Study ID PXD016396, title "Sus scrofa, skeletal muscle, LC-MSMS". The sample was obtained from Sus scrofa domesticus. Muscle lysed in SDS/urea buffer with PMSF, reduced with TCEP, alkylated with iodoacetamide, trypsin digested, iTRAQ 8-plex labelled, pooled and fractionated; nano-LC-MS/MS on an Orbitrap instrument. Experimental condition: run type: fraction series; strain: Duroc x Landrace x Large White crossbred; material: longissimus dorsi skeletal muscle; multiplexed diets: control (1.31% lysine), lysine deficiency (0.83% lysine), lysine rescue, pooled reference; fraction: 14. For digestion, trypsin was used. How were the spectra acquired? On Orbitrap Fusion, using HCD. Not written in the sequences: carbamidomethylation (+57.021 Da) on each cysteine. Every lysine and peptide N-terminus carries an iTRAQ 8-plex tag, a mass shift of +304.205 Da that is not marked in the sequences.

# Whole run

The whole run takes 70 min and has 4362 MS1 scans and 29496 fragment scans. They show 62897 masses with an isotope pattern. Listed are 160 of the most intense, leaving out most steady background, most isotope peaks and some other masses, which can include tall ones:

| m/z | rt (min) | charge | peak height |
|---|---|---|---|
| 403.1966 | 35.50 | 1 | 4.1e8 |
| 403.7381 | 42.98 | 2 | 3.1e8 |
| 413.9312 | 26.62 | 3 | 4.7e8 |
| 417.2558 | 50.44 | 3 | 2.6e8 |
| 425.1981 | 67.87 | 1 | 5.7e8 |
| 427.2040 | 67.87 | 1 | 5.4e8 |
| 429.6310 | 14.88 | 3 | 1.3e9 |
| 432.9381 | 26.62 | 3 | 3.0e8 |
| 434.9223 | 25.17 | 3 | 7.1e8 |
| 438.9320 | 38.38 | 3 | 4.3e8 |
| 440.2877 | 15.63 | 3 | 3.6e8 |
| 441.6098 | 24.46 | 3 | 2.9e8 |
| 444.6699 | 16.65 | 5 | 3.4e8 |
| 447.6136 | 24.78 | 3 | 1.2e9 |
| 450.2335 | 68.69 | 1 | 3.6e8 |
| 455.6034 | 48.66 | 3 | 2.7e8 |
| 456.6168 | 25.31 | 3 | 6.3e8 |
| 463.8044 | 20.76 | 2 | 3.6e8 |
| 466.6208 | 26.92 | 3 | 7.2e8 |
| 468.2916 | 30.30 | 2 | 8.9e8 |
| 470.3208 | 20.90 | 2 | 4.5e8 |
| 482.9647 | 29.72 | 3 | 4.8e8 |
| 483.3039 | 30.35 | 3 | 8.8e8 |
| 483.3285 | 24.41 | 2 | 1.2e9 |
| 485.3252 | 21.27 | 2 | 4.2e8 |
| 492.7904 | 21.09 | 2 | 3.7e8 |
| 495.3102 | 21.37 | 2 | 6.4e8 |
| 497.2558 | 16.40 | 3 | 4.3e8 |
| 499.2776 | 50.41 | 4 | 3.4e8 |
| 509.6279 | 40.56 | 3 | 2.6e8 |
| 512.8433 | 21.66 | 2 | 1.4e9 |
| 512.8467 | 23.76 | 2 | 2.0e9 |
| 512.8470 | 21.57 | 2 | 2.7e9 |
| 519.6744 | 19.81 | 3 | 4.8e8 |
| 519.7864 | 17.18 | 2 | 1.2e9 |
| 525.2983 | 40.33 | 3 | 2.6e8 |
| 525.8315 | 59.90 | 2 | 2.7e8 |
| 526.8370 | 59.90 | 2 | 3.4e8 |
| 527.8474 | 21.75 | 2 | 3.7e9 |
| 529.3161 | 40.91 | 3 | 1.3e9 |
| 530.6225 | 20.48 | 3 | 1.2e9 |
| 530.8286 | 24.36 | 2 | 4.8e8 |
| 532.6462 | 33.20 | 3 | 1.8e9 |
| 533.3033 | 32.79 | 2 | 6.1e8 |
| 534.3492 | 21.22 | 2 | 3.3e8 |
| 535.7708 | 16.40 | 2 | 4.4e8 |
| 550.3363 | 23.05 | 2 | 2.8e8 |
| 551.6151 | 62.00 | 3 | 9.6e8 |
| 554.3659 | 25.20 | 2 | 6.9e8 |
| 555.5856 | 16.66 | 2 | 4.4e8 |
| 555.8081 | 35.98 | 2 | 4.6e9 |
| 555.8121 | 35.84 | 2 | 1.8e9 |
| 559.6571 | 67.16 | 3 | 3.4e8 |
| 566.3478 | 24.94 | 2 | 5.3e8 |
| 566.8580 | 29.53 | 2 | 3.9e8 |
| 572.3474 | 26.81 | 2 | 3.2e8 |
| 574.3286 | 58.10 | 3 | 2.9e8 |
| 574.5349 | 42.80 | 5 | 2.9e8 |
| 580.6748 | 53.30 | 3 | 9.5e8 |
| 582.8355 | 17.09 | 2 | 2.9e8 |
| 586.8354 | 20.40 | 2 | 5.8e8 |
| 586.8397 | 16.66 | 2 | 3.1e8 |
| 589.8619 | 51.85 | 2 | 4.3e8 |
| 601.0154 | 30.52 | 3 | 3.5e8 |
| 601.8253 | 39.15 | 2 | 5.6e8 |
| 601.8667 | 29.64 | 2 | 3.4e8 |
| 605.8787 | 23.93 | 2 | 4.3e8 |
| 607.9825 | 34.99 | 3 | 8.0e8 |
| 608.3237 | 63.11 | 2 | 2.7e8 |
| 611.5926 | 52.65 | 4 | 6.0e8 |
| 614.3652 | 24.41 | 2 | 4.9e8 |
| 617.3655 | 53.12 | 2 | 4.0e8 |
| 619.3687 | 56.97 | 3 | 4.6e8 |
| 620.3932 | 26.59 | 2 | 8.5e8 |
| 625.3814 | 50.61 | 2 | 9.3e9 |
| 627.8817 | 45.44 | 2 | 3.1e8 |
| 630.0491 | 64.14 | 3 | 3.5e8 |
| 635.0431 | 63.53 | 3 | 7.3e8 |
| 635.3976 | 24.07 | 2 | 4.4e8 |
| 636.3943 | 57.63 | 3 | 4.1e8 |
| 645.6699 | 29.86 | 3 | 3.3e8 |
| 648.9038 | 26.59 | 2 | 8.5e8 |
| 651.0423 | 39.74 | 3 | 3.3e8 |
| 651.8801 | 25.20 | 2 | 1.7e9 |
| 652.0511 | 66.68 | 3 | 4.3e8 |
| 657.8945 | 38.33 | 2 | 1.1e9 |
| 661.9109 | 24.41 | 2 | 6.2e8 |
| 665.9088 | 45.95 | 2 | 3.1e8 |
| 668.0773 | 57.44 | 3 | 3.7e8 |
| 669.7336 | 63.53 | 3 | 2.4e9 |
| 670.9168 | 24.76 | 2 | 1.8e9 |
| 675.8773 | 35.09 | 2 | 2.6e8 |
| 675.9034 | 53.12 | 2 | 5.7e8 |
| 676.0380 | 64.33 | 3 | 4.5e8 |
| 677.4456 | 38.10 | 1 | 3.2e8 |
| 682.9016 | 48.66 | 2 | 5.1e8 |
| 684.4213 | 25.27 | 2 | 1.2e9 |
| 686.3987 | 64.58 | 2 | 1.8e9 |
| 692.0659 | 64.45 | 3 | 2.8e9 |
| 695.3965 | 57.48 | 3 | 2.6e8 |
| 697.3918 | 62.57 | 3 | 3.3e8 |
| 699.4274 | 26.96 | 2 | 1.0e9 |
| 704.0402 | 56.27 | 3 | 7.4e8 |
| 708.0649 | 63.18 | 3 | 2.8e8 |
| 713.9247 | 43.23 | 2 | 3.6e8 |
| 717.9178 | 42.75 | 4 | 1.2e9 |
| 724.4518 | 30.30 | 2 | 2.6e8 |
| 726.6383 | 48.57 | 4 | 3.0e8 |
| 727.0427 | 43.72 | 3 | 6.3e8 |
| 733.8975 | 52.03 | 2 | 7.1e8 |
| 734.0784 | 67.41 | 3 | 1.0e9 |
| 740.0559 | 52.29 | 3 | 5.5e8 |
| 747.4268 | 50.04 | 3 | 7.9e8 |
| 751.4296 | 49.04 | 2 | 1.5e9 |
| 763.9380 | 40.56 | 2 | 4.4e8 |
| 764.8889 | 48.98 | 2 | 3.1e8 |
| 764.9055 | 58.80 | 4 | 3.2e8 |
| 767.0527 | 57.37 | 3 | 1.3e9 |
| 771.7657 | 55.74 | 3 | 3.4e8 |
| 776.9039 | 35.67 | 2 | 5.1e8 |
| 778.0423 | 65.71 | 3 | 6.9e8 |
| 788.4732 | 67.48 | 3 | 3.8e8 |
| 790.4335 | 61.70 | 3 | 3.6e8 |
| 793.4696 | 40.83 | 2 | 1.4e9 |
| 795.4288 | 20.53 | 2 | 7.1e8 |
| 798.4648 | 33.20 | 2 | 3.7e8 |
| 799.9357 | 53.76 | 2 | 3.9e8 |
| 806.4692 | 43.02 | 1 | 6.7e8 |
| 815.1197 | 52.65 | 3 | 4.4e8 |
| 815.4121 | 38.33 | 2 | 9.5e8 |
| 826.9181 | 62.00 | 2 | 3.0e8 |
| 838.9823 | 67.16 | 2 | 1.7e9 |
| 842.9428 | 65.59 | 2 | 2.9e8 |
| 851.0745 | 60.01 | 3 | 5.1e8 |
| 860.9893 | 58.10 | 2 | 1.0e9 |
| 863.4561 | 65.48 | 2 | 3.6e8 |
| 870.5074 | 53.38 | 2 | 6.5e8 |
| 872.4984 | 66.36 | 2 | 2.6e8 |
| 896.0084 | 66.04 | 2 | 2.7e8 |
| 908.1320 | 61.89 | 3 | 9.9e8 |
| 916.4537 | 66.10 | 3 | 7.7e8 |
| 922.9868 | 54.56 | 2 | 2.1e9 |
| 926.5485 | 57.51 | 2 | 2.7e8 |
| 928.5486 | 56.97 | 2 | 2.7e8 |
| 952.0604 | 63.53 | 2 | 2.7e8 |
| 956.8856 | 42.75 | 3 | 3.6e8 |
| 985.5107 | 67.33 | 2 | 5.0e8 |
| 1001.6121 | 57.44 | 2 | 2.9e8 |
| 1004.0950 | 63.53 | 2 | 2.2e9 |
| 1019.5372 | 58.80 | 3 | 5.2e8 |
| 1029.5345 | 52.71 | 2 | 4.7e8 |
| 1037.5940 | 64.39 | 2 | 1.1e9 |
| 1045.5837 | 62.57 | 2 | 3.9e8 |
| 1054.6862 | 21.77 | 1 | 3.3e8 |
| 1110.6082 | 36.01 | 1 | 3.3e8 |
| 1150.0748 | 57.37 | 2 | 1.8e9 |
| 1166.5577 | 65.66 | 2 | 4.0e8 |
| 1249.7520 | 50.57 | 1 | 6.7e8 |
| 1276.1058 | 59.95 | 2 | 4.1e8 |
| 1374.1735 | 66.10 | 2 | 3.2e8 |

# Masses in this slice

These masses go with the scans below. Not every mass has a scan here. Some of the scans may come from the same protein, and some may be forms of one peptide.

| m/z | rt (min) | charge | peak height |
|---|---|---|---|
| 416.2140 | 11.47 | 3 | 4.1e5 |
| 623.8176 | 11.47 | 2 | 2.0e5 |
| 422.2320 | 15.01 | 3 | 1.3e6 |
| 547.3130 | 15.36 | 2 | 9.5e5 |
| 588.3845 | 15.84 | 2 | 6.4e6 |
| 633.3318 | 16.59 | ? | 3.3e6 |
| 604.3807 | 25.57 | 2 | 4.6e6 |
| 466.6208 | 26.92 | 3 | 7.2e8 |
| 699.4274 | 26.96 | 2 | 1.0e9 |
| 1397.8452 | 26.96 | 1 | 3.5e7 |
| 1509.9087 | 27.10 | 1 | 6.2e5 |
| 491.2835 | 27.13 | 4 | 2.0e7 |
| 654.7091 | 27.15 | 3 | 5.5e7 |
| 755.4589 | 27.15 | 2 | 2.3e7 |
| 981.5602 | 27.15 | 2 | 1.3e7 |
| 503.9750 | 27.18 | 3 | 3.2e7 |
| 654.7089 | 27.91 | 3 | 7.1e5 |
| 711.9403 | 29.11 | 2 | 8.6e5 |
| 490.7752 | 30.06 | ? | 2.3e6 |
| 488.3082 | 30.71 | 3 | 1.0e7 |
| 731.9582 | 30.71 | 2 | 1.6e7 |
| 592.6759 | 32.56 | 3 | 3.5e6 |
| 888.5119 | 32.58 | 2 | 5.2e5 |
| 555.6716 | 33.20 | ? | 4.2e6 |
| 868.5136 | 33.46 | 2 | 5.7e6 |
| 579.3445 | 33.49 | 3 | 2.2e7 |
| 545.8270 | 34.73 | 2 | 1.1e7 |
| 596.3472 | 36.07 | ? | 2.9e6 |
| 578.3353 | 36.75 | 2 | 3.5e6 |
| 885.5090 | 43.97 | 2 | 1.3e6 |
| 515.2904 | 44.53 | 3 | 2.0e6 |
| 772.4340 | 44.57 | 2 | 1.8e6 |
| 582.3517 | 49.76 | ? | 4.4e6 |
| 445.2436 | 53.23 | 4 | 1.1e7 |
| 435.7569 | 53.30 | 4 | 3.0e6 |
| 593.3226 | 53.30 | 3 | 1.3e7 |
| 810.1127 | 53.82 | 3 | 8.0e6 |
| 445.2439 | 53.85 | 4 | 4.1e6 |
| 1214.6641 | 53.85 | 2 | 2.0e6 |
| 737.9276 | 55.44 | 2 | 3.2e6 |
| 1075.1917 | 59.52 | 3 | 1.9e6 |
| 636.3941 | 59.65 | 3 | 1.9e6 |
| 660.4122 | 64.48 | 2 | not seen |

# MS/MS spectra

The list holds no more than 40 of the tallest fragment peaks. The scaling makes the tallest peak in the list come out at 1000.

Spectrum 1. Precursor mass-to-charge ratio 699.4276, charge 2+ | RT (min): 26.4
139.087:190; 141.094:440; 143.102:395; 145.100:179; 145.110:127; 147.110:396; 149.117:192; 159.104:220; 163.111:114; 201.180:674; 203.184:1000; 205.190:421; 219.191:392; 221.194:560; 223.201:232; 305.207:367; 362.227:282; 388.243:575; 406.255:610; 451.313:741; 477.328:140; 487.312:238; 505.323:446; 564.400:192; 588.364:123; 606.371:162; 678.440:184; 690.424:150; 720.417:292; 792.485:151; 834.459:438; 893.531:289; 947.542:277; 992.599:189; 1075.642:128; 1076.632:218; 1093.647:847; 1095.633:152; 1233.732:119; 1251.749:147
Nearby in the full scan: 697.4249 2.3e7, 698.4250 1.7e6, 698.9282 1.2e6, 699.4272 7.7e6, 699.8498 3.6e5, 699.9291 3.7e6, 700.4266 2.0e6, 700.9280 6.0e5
Match: TVTNNLK - very strong
Peak labels: 451.313: y1, 564.400: y2, 678.440: y3, 792.485: y4, 893.531: y5, 992.599: y6, 406.255: b1, 505.323: b2, 606.371: b3, 720.417: b4, 834.459: b5, 947.542: b6, 487.312: b2-H2O, 588.364: b3-H2O, 477.328: a2, 690.424: precursor-H2O++

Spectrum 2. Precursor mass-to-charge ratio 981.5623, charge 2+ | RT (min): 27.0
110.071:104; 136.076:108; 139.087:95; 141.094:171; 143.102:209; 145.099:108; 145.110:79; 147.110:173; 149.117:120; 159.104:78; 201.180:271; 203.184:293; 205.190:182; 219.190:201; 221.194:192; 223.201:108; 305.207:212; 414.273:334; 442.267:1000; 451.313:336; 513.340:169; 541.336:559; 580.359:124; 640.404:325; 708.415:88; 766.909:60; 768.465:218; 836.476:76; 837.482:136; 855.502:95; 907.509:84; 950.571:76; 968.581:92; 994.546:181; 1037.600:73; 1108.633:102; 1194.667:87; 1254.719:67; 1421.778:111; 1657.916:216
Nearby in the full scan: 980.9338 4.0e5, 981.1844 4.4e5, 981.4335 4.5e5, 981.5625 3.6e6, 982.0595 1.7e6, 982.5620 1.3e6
Match: HVVQSISAQQEK - very strong
Peak labels: 451.313: y1, 580.359: y2, 708.415: y3, 836.476: y4, 907.509: y5, 994.546: y6, 1194.667: y8, 1421.778: y10, 442.267: b1, 541.336: b2, 640.404: b3, 768.465: b4, 855.502: b5, 968.581: b6, 1254.719: b9, 837.482: b5-H2O, 950.571: b6-H2O, 1037.600: b7-H2O, 1108.633: b8-H2O, 414.273: a1, 513.340: a2, 110.071: H immonium

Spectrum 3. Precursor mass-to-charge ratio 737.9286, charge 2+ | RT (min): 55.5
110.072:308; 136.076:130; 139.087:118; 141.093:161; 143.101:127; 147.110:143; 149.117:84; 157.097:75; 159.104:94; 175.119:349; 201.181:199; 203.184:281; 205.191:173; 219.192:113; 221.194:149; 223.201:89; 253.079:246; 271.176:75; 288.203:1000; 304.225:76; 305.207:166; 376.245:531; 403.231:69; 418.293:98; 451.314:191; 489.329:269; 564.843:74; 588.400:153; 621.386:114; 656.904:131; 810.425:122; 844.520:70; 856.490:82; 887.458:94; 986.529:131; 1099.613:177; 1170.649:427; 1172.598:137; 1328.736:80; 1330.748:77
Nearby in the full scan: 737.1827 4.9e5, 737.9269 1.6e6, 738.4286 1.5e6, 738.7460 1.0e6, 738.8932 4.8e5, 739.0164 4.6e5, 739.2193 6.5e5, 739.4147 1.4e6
Match: ALVQQVEDLR - very strong
Peak labels: 175.119: y1, 288.203: y2, 403.231: y3, 887.458: y7, 986.529: y8, 1099.613: y9, 489.329: b2, 588.400: b3, 844.520: b5, 271.176: y2-NH3

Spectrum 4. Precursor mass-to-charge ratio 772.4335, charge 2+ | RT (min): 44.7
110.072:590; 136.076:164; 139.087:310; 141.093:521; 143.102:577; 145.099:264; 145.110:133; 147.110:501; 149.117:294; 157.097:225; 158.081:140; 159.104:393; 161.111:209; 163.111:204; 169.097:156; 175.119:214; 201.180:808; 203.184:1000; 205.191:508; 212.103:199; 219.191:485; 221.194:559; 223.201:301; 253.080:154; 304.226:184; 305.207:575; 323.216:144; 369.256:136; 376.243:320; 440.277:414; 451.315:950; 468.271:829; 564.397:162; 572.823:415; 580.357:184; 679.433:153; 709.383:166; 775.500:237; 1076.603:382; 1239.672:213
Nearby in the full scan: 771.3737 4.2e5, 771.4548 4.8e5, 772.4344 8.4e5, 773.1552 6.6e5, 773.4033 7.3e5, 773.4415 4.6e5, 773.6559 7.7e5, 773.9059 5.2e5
Match: YPGGWVEK - very strong
Peak labels: 451.315: y1, 580.357: y2, 679.433: y3, 1076.603: y7, 468.271: b1, 440.277: a1, 212.103: int PGG, 136.076: Y immonium

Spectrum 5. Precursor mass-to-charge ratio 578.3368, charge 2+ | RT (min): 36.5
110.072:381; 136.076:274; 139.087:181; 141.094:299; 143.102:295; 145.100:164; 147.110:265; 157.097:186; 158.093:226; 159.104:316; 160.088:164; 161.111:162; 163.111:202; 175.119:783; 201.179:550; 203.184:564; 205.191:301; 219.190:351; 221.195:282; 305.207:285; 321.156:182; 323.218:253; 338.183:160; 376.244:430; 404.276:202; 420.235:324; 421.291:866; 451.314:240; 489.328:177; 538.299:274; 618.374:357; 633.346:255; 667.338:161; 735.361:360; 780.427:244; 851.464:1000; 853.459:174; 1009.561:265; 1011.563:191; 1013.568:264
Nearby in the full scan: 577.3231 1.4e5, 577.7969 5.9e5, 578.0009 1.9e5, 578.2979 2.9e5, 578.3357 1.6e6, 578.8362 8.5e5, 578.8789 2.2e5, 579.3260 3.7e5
Match: ALEVTYR - very strong
Peak labels: 175.119: y1, 338.183: y2, 538.299: y4, 667.338: y5, 780.427: y6, 376.244: b1, 489.328: b2, 618.374: b3, 158.093: y1-NH3, 321.156: y2-NH3, 136.076: Y immonium

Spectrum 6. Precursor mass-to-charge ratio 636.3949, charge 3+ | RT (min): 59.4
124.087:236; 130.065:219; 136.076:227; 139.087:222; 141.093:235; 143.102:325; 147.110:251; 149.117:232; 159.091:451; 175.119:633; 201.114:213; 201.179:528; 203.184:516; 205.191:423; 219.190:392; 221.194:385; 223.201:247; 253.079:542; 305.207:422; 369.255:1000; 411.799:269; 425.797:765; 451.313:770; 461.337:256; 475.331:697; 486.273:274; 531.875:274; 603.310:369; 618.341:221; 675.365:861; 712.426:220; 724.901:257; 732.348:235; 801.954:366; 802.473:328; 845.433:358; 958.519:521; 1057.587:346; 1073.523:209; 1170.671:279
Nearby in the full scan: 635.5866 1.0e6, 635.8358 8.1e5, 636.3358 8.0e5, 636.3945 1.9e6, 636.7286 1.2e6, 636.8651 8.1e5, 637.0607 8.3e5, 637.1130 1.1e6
Match: KLVILEGELER - very strong
Peak labels: 175.119: y1, 603.310: y5, 732.348: y6, 845.433: y7, 958.519: y8, 1057.587: y9, 1170.671: y10, 369.255: b1++, 425.797: b2++, 475.331: b3++, 531.875: b4++

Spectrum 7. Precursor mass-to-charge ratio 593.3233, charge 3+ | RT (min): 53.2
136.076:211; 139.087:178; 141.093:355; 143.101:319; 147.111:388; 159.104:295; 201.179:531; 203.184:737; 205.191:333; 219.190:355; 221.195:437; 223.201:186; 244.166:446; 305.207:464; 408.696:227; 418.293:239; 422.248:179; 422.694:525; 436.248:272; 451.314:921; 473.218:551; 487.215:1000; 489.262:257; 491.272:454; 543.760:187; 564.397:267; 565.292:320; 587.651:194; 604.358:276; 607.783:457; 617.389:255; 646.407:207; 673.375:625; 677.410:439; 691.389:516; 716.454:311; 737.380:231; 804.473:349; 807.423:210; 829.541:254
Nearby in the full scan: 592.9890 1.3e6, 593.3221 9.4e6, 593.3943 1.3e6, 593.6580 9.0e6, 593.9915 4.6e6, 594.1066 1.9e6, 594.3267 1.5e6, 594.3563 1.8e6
Match: no confident match

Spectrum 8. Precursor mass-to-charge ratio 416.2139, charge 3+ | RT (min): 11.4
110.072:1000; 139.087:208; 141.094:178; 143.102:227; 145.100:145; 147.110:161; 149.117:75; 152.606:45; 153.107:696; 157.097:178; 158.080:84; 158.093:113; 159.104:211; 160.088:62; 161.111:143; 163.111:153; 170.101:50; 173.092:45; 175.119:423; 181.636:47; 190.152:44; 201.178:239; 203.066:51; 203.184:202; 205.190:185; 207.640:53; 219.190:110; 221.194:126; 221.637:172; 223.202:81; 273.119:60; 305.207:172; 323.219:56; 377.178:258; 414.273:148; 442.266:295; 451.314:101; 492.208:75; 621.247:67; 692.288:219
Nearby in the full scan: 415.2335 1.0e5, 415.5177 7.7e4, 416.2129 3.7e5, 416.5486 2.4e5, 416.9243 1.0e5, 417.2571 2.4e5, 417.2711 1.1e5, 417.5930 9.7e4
Match: HIAEDSDR - very strong
Peak labels: 175.119: y1, 377.178: y3, 492.208: y4, 621.247: y5, 692.288: y6, 442.266: b1, 221.637: b1++, 158.093: y1-NH3, 273.119: y2-NH3, 414.273: a1, 203.066: int DS, 110.072: H immonium

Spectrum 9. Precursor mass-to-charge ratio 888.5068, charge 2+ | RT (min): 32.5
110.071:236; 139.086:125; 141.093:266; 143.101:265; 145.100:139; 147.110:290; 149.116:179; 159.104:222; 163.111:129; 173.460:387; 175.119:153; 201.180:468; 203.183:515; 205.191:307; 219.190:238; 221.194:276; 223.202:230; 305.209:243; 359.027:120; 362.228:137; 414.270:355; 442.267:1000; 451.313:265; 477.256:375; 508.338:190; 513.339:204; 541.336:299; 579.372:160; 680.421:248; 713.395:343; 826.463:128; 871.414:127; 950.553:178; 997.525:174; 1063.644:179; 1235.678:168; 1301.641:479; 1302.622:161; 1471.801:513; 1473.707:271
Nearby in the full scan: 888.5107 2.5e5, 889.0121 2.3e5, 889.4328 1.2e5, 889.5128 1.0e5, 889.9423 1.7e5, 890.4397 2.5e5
Match: HVGDLGNVTAGK - very strong
Peak labels: 451.313: y1, 508.338: y2, 579.372: y3, 680.421: y4, 950.553: y7, 1063.644: y8, 1235.678: y10, 442.267: b1, 541.336: b2, 713.395: b4, 826.463: b5, 997.525: b7, 414.270: a1, 513.339: a2, 110.071: H immonium, 305.209: whole tag

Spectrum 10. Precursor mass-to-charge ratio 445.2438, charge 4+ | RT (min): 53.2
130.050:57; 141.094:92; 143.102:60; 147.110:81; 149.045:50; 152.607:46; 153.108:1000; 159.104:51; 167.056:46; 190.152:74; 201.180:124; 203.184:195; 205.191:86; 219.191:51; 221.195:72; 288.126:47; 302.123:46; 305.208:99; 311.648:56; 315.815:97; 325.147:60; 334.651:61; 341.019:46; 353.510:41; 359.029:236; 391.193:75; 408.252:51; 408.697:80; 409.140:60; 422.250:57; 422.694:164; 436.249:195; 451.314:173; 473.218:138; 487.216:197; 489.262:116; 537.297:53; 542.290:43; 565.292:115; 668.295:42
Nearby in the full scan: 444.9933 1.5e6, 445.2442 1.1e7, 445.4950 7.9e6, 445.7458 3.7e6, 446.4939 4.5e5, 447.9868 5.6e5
Match: no confident match

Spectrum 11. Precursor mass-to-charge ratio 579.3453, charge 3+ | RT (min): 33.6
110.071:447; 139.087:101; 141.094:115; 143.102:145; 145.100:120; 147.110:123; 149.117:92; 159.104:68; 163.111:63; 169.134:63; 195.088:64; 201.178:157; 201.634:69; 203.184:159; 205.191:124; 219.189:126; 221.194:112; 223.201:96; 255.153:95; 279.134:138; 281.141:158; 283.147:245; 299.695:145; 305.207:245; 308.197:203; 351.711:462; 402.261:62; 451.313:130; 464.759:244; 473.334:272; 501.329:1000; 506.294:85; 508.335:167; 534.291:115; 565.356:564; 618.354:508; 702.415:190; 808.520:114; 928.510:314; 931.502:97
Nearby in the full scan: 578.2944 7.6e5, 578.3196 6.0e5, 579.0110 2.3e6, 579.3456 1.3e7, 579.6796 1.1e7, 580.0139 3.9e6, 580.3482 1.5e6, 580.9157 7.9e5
Match: PVPPLPEHGGK - very strong
Peak labels: 451.313: y1, 508.335: y2, 565.356: y3, 702.415: y4, 351.711: y4++, 928.510: y6, 464.759: y6++, 618.354: y9++, 402.261: b1, 501.329: b2, 808.520: b5, 473.334: a2, 195.088: int HG, 534.291: int PPLPE, 110.071: H immonium

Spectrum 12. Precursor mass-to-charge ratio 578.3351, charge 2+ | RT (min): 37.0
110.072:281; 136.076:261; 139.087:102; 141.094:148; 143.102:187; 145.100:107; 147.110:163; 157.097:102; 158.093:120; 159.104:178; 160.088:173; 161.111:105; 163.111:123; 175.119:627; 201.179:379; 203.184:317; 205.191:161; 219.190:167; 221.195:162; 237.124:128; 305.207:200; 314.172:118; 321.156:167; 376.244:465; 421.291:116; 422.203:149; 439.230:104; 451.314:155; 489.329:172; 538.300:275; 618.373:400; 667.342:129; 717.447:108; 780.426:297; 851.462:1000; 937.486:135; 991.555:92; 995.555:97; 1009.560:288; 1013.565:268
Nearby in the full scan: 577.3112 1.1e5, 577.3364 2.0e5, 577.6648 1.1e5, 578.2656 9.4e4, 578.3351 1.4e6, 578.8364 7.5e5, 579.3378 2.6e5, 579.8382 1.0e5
The same precursor as scan 5. Recurring here: scan 5's b2, b3, y1, y4, y5 and y6.
Match: ALEVTYR - very strong
Peak labels: 175.119: y1, 439.230: y3, 538.300: y4, 667.342: y5, 780.426: y6, 489.329: b2, 618.373: b3, 717.447: b4, 158.093: y1-NH3, 321.156: y2-NH3, 422.203: y3-NH3, 136.076: Y immonium

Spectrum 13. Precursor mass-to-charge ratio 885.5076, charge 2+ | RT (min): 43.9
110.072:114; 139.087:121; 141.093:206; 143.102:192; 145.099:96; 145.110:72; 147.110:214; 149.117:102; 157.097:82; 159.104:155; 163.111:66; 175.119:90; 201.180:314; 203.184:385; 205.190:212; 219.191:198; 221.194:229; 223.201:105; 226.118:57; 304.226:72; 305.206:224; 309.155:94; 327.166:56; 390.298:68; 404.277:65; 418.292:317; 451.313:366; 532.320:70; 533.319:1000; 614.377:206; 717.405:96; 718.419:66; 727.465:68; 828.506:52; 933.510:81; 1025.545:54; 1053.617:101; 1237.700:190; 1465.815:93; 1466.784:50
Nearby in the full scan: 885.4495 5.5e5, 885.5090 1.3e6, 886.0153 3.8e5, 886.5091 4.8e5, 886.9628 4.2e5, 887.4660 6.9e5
Match: LDPSPQTIYK - very strong
Peak labels: 451.313: y1, 614.377: y2, 727.465: y3, 828.506: y4, 1053.617: y6, 1237.700: y8, 418.292: b1, 533.319: b2, 717.405: b4, 1025.545: b7-H2O, 390.298: a1, 309.155: int PQT-H2O, 327.166: int PQT

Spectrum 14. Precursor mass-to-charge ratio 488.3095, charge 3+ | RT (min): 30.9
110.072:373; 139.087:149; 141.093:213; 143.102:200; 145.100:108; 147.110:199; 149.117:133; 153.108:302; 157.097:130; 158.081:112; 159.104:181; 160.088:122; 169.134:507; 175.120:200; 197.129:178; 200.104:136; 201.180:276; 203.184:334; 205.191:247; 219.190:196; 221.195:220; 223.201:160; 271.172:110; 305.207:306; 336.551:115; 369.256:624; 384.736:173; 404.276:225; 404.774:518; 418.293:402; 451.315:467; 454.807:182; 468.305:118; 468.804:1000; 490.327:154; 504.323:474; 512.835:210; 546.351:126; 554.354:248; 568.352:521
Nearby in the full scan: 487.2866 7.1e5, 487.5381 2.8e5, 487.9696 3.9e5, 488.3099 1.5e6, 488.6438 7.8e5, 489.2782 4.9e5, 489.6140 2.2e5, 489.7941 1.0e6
Match: KAQAQPVL - strong
Peak labels: 369.256: b1++, 404.774: b2++, 468.804: b3++, 504.323: b4++, 568.352: b5++, 305.207: whole tag

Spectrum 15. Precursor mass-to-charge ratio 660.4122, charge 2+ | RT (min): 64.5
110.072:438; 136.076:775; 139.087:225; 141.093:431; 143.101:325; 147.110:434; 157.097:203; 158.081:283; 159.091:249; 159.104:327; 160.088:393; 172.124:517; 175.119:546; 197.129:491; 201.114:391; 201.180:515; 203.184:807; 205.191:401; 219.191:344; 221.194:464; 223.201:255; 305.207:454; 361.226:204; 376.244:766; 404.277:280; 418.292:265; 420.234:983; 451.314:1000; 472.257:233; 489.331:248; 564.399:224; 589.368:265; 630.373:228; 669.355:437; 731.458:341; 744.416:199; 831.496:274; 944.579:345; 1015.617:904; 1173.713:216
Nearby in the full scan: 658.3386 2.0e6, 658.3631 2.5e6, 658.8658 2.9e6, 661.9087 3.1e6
Match: AILELITSR - very strong
Peak labels: 175.119: y1, 589.368: y5, 831.496: y7, 944.579: y8, 376.244: b1, 489.331: b2, 731.458: b4

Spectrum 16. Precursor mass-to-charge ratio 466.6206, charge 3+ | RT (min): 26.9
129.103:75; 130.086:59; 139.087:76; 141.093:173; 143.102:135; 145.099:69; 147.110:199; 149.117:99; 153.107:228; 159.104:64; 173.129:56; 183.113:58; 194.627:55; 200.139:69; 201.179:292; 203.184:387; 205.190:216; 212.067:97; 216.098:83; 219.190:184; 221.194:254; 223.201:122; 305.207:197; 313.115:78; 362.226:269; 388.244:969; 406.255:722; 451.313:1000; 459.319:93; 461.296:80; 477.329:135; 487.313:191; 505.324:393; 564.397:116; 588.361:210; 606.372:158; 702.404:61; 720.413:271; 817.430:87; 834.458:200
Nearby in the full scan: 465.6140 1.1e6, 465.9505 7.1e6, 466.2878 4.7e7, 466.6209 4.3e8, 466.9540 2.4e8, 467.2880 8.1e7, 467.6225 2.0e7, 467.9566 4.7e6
The same neutral mass as scan 1, in a different charge state and at about the same time. The peaks in common include scan 1's b1, b2, b3, b4, b5, y1 and y2.
Match: TVTNNLK - very strong
Peak labels: 451.313: y1, 564.397: y2, 406.255: b1, 505.324: b2, 606.372: b3, 720.413: b4, 834.458: b5, 487.313: b2-H2O, 588.361: b3-H2O, 702.404: b4-H2O, 817.430: b5-NH3, 477.329: a2, 216.098: int TN

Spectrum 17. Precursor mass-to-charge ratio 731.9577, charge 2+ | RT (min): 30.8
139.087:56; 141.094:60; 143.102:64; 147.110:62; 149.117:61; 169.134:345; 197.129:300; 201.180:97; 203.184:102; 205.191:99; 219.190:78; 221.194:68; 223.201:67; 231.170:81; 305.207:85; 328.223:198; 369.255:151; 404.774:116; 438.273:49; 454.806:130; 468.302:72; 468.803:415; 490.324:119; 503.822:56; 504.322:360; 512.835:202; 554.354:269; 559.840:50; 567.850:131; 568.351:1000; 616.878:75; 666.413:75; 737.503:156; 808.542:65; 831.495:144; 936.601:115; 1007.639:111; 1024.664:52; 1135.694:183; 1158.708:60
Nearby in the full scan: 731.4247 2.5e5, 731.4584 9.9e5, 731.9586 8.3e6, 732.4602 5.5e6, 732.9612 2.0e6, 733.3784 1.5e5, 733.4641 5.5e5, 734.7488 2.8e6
Match: KAQAQPVL - very strong
Peak labels: 231.170: y2, 328.223: y3, 737.503: b1, 808.542: b2, 936.601: b3, 1007.639: b4, 504.322: b4++, 1135.694: b5, 568.351: b5++, 616.878: b6++, 666.413: b7++, 559.840: b5-NH3++, 169.134: int PV-CO, 197.129: int PV

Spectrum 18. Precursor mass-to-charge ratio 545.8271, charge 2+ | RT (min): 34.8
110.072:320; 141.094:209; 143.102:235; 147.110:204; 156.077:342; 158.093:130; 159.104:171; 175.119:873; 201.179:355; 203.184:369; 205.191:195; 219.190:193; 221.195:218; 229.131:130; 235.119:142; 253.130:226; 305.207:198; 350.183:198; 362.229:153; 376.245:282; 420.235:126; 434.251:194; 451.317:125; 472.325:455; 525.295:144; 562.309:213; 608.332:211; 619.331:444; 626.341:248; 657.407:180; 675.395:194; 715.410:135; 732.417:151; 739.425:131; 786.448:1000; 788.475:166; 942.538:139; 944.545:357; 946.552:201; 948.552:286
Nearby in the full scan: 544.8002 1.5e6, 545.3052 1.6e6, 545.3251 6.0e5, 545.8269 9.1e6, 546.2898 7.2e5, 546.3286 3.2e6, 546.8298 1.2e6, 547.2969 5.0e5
Match: AQDILAR - moderate / AAGDLAIR - very weak
Peak labels (top candidate): 175.119: y1, 472.325: y4, 715.410: y6, 376.245: b1, 619.331: b3, 732.417: b4, 158.093: y1-NH3, 229.131: y2-NH3

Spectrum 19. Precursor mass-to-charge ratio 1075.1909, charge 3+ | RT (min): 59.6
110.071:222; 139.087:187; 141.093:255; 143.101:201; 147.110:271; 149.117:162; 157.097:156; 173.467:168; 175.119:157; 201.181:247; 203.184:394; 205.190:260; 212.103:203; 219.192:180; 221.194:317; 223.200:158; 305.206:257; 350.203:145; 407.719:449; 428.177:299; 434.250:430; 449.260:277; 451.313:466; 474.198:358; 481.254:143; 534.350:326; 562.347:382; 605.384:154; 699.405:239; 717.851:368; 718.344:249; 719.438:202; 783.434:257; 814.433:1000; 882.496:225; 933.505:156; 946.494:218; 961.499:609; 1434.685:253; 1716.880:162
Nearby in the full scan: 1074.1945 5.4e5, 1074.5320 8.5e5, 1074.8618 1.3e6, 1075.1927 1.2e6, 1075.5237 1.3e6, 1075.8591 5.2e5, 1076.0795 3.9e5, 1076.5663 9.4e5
Match: GSIHDFPNFDPSQDAETLYNAM[Oxidation]K via the M+2 peak - strong
Peak labels: 451.313: y1, 783.434: y4, 946.494: y5, 449.260: b2, 562.347: b3, 699.405: b4, 350.203: b4++, 814.433: b5, 407.719: b5++, 961.499: b6, 481.254: b6++, 1434.685: b10, 717.851: b10++, 882.496: y5-CH4SO, 534.350: a3, 933.505: a6, 212.103: int PN, 428.177: int DPSQ, 474.198: int DFPN, 110.071: H immonium

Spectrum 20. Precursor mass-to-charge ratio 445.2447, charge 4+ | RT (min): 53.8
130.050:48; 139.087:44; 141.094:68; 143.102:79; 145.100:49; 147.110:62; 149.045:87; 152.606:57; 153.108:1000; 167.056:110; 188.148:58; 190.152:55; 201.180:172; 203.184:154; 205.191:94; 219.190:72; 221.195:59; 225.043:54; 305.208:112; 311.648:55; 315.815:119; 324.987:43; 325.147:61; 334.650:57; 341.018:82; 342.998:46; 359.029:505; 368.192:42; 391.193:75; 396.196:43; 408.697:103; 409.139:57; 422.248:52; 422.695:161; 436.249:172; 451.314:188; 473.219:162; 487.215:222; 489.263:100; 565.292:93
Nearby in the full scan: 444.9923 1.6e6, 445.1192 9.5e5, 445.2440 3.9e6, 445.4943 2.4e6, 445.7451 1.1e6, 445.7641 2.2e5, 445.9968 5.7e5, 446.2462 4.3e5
Match: no peptide assigned

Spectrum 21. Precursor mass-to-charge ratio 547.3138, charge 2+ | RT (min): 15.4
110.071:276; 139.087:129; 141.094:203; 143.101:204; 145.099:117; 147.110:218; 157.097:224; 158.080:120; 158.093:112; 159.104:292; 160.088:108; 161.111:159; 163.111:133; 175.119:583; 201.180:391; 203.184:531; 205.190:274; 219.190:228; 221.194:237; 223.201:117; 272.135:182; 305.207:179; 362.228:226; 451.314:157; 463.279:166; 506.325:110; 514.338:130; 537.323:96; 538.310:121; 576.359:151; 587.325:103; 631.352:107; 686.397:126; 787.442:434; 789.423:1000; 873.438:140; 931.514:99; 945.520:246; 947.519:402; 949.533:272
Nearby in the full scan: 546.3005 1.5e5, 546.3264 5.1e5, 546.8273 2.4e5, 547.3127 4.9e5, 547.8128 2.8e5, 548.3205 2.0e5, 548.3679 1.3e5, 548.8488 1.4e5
Match: GTLQSQR - very weak / GTLTQNR - very weak
Peak labels (top candidate): 175.119: y1, 631.352: y5, 362.228: b1, 463.279: b2, 576.359: b3, 158.093: y1-NH3, 538.310: precursor-H2O++

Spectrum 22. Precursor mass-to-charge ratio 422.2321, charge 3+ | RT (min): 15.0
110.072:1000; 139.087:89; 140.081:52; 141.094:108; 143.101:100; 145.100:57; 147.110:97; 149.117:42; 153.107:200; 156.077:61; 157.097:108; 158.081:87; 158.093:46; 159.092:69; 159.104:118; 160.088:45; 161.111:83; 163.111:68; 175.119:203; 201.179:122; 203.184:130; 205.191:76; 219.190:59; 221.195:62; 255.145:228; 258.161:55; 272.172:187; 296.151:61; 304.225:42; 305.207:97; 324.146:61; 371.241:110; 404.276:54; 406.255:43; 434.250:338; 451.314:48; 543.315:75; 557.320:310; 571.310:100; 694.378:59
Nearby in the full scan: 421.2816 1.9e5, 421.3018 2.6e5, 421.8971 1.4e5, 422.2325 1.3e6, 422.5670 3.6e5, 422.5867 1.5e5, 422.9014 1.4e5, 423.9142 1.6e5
Match: EHHWVPR - very strong
Peak labels: 175.119: y1, 272.172: y2, 371.241: y3, 557.320: y4, 694.378: y5, 571.310: b2, 158.093: y1-NH3, 255.145: y2-NH3, 543.315: a2, 296.151: int HW-CO, 324.146: int HW, 110.072: H immonium, 159.092: W immonium

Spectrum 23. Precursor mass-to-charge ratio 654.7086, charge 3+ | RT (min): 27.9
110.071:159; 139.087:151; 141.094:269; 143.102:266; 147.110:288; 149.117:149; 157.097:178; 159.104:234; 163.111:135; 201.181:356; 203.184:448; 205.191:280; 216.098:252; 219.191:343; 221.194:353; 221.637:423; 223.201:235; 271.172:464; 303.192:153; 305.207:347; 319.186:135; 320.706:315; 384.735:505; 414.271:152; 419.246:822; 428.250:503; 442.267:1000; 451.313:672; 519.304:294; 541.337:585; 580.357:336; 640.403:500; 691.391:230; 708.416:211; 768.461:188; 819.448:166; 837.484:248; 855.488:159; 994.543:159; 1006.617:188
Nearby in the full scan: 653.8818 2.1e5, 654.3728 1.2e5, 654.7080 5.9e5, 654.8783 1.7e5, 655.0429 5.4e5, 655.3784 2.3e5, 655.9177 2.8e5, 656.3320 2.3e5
Same neutral mass as scan 2, in a different charge state. The peaks in common include scan 2's b2, b3, b4, b5, y1, y2, y3 and y6.
Match: HVVQSISAQQEK - very strong
Peak labels: 451.313: y1, 580.357: y2, 708.416: y3, 994.543: y6, 442.267: b1, 221.637: b1++, 541.337: b2, 271.172: b2++, 640.403: b3, 320.706: b3++, 768.461: b4, 384.735: b4++, 855.488: b5, 428.250: b5++, 691.391: y3-NH3, 819.448: y4-NH3, 837.484: b5-H2O, 419.246: b5-H2O++, 519.304: b7-H2O++, 414.271: a1, 216.098: int QS, 110.071: H immonium

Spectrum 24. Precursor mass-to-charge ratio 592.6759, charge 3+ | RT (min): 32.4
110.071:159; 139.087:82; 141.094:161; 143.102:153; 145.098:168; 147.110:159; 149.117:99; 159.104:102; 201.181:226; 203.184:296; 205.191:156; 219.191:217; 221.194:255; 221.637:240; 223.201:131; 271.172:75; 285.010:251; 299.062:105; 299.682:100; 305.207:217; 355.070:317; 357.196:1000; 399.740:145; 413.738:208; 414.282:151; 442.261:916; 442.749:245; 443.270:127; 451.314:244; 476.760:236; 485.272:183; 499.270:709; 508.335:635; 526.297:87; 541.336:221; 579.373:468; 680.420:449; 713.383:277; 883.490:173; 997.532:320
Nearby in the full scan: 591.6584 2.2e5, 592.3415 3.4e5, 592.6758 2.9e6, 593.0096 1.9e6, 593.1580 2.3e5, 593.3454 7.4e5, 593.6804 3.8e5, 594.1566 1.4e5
The same neutral mass as scan 9, at another charge and at about the same time. Shared peaks include scan 9's b2, b4, b7, y1, y2, y3 and y4.
Match: HVGDLGNVTAGK - very strong
Peak labels: 451.314: y1, 508.335: y2, 579.373: y3, 680.420: y4, 221.637: b1++, 541.336: b2, 271.172: b2++, 299.682: b3++, 713.383: b4, 357.196: b4++, 413.738: b5++, 883.490: b6, 997.532: b7, 499.270: b7++, 110.071: H immonium

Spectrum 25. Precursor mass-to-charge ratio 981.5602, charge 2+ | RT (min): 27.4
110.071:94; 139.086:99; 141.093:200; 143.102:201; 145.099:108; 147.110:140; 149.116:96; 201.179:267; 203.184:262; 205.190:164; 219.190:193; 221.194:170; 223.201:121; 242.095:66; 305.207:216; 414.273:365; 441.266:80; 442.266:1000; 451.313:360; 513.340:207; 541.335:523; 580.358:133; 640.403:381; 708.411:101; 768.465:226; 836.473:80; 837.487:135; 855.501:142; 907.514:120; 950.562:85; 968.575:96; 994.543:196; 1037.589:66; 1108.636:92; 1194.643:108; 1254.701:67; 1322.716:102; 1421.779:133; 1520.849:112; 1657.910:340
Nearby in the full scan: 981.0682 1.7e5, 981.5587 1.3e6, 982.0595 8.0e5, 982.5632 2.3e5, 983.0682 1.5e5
Same neutral mass as scan 23, in a different charge state and at about the same time. Shared peaks include scan 23's b2, b3, b4, b5, y1, y2, y3 and y6.
Match: HVVQSISAQQEK - very strong
Peak labels: 451.313: y1, 580.358: y2, 708.411: y3, 836.473: y4, 907.514: y5, 994.543: y6, 1194.643: y8, 1322.716: y9, 1421.779: y10, 1520.849: y11, 442.266: b1, 541.335: b2, 640.403: b3, 768.465: b4, 855.501: b5, 968.575: b6, 1254.701: b9, 837.487: b5-H2O, 950.562: b6-H2O, 1037.589: b7-H2O, 1108.636: b8-H2O, 414.273: a1, 513.340: a2, 110.071: H immonium

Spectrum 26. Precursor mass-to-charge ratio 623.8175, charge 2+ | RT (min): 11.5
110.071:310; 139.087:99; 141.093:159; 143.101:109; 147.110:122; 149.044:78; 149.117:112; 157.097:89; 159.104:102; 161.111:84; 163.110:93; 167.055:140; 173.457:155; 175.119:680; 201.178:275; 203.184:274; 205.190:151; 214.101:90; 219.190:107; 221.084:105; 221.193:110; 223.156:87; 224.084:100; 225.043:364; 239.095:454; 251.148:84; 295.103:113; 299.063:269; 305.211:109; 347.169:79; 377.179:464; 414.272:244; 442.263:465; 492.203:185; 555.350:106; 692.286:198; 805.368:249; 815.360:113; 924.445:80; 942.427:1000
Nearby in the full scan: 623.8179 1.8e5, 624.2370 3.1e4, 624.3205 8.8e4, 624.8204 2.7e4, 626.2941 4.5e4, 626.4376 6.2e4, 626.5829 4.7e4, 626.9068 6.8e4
The same neutral mass as scan 8, in a different charge state and at about the same time. Recurring here: that scan's b1, y1, y3, y4 and y6.
Match: HIAEDSDR - strong
Peak labels: 175.119: y1, 377.179: y3, 492.203: y4, 692.286: y6, 805.368: y7, 442.263: b1, 555.350: b2, 414.272: a1, 110.071: H immonium, 305.211: whole tag

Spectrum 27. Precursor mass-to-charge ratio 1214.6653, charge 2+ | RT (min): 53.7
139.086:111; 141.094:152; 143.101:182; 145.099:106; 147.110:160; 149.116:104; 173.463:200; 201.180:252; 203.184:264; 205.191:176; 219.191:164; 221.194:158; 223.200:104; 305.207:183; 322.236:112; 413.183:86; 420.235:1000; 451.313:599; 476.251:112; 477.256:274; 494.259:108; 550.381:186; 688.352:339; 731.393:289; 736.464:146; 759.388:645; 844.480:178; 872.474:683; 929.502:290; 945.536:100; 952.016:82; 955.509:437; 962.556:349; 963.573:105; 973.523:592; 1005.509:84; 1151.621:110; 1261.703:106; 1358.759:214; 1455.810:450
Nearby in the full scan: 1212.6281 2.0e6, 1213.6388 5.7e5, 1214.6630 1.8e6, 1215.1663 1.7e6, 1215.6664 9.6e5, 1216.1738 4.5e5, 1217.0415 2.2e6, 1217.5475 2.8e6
Match: DGPNALTPPPTTPEWVK - very strong
Peak labels: 451.313: y1, 550.381: y2, 736.464: y3, 962.556: y5, 1261.703: y8, 1358.759: y9, 1455.810: y10, 420.235: b1, 477.256: b2, 688.352: b4, 759.388: b5, 872.474: b6, 973.523: b7, 945.536: y5-NH3, 955.509: b7-H2O, 731.393: a5, 844.480: a6, 413.183: int PEW, 494.259: int PPPTT

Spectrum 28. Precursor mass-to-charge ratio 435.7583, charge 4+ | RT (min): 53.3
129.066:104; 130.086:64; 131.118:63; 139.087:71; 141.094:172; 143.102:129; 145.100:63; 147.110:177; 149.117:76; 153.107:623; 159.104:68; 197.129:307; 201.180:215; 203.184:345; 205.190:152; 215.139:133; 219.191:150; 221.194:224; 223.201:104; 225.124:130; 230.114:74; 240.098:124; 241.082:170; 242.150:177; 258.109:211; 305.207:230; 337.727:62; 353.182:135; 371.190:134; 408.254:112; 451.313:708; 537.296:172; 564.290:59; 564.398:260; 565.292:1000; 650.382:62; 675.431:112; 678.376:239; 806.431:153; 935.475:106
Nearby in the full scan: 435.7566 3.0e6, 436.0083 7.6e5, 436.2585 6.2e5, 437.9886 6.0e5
Match: MEIQEIQLK - weak / MELQEIQLK - weak
Peak labels (top candidate): 451.313: y1, 564.398: y2, 565.292: b2, 678.376: b3, 806.431: b4, 935.475: b5, 675.431: y3-NH3, 408.254: a1, 537.296: a2, 650.382: a3, 353.182: int EIQ-H2O, 371.190: int EIQ

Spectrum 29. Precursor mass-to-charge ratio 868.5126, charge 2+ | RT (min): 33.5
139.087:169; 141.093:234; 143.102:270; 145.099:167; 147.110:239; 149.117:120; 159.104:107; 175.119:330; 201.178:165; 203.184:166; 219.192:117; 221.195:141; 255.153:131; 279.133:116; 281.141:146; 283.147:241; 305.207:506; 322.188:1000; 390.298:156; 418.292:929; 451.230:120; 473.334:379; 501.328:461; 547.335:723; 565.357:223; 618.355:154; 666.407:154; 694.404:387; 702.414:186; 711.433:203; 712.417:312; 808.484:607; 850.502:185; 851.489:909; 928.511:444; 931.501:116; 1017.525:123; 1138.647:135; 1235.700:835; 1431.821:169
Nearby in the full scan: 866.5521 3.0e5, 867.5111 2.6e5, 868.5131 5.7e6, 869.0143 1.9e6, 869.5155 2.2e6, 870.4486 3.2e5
The same neutral mass as scan 11, at another charge and at about the same time. Shared peaks include that scan's b2, y3, y4, y6 and y9++.
Match: PVPPLPEHGGK - very strong
Peak labels: 565.357: y3, 702.414: y4, 928.511: y6, 1138.647: y8, 1235.700: y9, 618.355: y9++, 501.328: b2, 473.334: a2

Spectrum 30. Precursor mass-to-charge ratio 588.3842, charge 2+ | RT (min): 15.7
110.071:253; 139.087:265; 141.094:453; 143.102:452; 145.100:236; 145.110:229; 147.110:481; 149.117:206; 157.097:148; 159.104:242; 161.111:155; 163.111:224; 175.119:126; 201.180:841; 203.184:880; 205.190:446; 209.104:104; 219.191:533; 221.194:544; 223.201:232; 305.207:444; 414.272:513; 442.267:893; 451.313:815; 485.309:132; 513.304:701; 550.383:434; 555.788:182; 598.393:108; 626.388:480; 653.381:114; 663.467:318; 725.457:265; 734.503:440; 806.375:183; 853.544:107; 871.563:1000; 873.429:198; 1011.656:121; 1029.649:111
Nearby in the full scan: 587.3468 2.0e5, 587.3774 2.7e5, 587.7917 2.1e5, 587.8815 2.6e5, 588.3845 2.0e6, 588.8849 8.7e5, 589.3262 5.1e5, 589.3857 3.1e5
Match: no peptide assigned

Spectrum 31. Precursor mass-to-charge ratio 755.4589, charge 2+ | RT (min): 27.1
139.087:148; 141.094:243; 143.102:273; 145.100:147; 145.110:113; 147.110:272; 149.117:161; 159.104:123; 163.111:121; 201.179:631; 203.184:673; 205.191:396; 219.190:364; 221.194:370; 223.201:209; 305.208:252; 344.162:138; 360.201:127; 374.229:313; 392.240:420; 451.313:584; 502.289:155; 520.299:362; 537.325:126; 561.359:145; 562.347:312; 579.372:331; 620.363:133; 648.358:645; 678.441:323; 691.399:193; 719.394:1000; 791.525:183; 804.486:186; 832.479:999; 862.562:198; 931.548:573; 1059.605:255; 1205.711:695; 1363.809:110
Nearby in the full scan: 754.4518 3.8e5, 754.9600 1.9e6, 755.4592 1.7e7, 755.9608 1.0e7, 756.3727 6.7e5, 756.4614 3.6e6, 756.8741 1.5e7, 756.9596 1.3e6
Match: SQQALVQK - very strong
Peak labels: 451.313: y1, 579.372: y2, 678.441: y3, 791.525: y4, 862.562: y5, 392.240: b1, 520.299: b2, 648.358: b3, 719.394: b4, 832.479: b5, 931.548: b6, 1059.605: b7, 561.359: y2-H2O, 562.347: y2-NH3, 502.289: b2-H2O, 620.363: a3, 691.399: a4, 804.486: a5

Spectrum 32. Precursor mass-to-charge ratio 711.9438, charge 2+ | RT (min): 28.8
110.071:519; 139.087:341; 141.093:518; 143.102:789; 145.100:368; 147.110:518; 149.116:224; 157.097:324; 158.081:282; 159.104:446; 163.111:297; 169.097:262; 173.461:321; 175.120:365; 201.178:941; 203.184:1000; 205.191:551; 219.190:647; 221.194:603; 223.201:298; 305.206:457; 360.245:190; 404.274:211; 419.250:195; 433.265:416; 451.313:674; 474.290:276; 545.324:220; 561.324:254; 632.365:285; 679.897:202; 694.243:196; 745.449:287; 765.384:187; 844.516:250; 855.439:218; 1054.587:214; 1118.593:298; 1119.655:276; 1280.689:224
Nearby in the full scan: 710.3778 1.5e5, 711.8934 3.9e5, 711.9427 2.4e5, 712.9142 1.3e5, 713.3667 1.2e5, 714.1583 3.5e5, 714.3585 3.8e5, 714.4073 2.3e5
Relative to scan 31, this peptide measures about 87.03 Da lighter. Recurring here: scan 31's y1. Shifted by that mass: scan 31's b2 to 433.265 (b1 here), b3 to 561.324 (b2 here), b4 to 632.365 (b3 here), b5 to 745.449 (b4 here), b6 to 844.516 (b5 here).
Match: QQALVQK - moderate
Peak labels: 451.313: y1, 433.265: b1, 561.324: b2, 632.365: b3, 745.449: b4, 844.516: b5

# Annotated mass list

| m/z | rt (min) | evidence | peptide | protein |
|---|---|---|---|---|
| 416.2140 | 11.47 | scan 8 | HIAEDSDR | a variant or close relative of TPM1 |
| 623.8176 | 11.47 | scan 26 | HIAEDSDR | a variant or close relative of TPM1 |
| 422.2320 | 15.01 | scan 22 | EHHWVPR | EIF4G2 |
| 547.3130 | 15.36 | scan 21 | GTLQSQR (only a guess) | - |
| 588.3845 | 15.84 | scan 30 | no label | - |
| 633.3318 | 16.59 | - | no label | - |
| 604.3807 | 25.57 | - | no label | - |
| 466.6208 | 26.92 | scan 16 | TVTNNLK | TPM1 |
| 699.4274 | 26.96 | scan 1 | TVTNNLK | TPM1 |
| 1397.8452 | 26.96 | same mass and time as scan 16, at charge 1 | TVTNNLK | TPM1 |
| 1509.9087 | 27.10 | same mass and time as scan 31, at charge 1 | SQQALVQK | ATP synthase subunit b (A0A4X1TA12) |
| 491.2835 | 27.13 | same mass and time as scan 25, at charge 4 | HVVQSISAQQEK | ATP synthase subunit b (A0A4X1TA12) |
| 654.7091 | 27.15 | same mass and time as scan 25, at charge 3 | HVVQSISAQQEK | ATP synthase subunit b (A0A4X1TA12) |
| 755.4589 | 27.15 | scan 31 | SQQALVQK | ATP synthase subunit b (A0A4X1TA12) |
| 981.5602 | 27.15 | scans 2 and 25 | HVVQSISAQQEK | ATP synthase subunit b (A0A4X1TA12) |
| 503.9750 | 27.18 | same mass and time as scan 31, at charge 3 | SQQALVQK | ATP synthase subunit b (A0A4X1TA12) |
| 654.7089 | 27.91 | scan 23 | HVVQSISAQQEK | ATP synthase subunit b (A0A4X1TA12) |
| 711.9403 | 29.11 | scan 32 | QQALVQK (uncertain) | ATP synthase subunit b (A0A4X1TA12), if the peptide is right |
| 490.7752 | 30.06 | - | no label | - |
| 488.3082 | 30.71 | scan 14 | KAQAQPVL | ATP synthase subunit b (A0A4X1TA12) |
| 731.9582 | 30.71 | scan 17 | KAQAQPVL | ATP synthase subunit b (A0A4X1TA12) |
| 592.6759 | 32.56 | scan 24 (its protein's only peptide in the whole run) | HVGDLGNVTAGK | SOD1 (rests on one peptide) |
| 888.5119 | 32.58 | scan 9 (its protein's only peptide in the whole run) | HVGDLGNVTAGK | SOD1 (rests on one peptide) |
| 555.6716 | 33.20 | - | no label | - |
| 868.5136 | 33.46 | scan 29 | PVPPLPEHGGK | ATP synthase subunit b (A0A4X1TA12) |
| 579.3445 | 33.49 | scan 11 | PVPPLPEHGGK | ATP synthase subunit b (A0A4X1TA12) |
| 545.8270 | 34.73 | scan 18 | AQDILAR (uncertain) | ATP1A2, if the peptide is right |
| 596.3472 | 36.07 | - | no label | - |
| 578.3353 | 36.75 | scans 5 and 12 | ALEVTYR | ATP synthase subunit b (A0A4X1TA12) |
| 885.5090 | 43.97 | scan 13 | LDPSPQTIYK | EIF4G2 |
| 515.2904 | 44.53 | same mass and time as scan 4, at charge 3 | YPGGWVEK | ATP1A2 |
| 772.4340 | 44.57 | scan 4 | YPGGWVEK | ATP1A2 |
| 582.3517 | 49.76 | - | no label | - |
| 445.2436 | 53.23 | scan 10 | no label | - |
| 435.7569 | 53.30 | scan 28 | MEIQEIQLK (I or L uncertain) | TPM1 (or a close relative) |
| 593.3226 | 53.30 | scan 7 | no label | - |
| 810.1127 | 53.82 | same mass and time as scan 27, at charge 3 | DGPNALTPPPTTPEWVK | ATP1A2 (or a close relative) |
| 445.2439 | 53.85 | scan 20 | no label | - |
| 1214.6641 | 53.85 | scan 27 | DGPNALTPPPTTPEWVK | ATP1A2 (or a close relative) |
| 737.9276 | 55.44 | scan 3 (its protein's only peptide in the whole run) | ALVQQVEDLR | APOA4 (rests on one peptide) |
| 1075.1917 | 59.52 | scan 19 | GSIHDFPNFDPSQDAETLYNAM[Oxidation]K via the M+2 peak | Annexin (A0A8D1I912) |
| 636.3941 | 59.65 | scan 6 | KLVILEGELER | a variant or close relative of TPM1 |
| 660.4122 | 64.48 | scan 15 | AILELITSR | Annexin (A0A8D1I912) |

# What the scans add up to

- Scans 1, 6, 8, 16, 26 and 28: 4 peptides of Tropomyosin alpha-1 chain (TPM1, P42639) or of its close relatives.
- Scans 2, 5, 11, 12, 14, 17, 23, 25, 29 and 31: 5 peptides of ATP synthase subunit b (A0A4X1TA12). These scans cover residues 81-91, 193-200, 215-221, 260-271 and 287-294 of its 294 residues. Scan 32 may belong here too.
- Scans 4 and 27: 2 peptides of Sodium/potassium-transporting ATPase subunit alpha-2 (ATP1A2, D2WKD8). These scans cover residues 73-89 and 1009-1016 of its 1020 residues. 1 of the peptides could also come from a close relative. Scan 18 may belong here too.
- Scans 13 and 22: 2 peptides of Eukaryotic translation initiation factor 4 gamma 2 (EIF4G2, A0A8D1ZNP1). These scans cover residues 348-354 and 785-794 of its 949 residues.
- Scans 15 and 19: 2 peptides of Annexin (A0A8D1I912). These scans cover residues 12-34 and 42-50 of its 702 residues.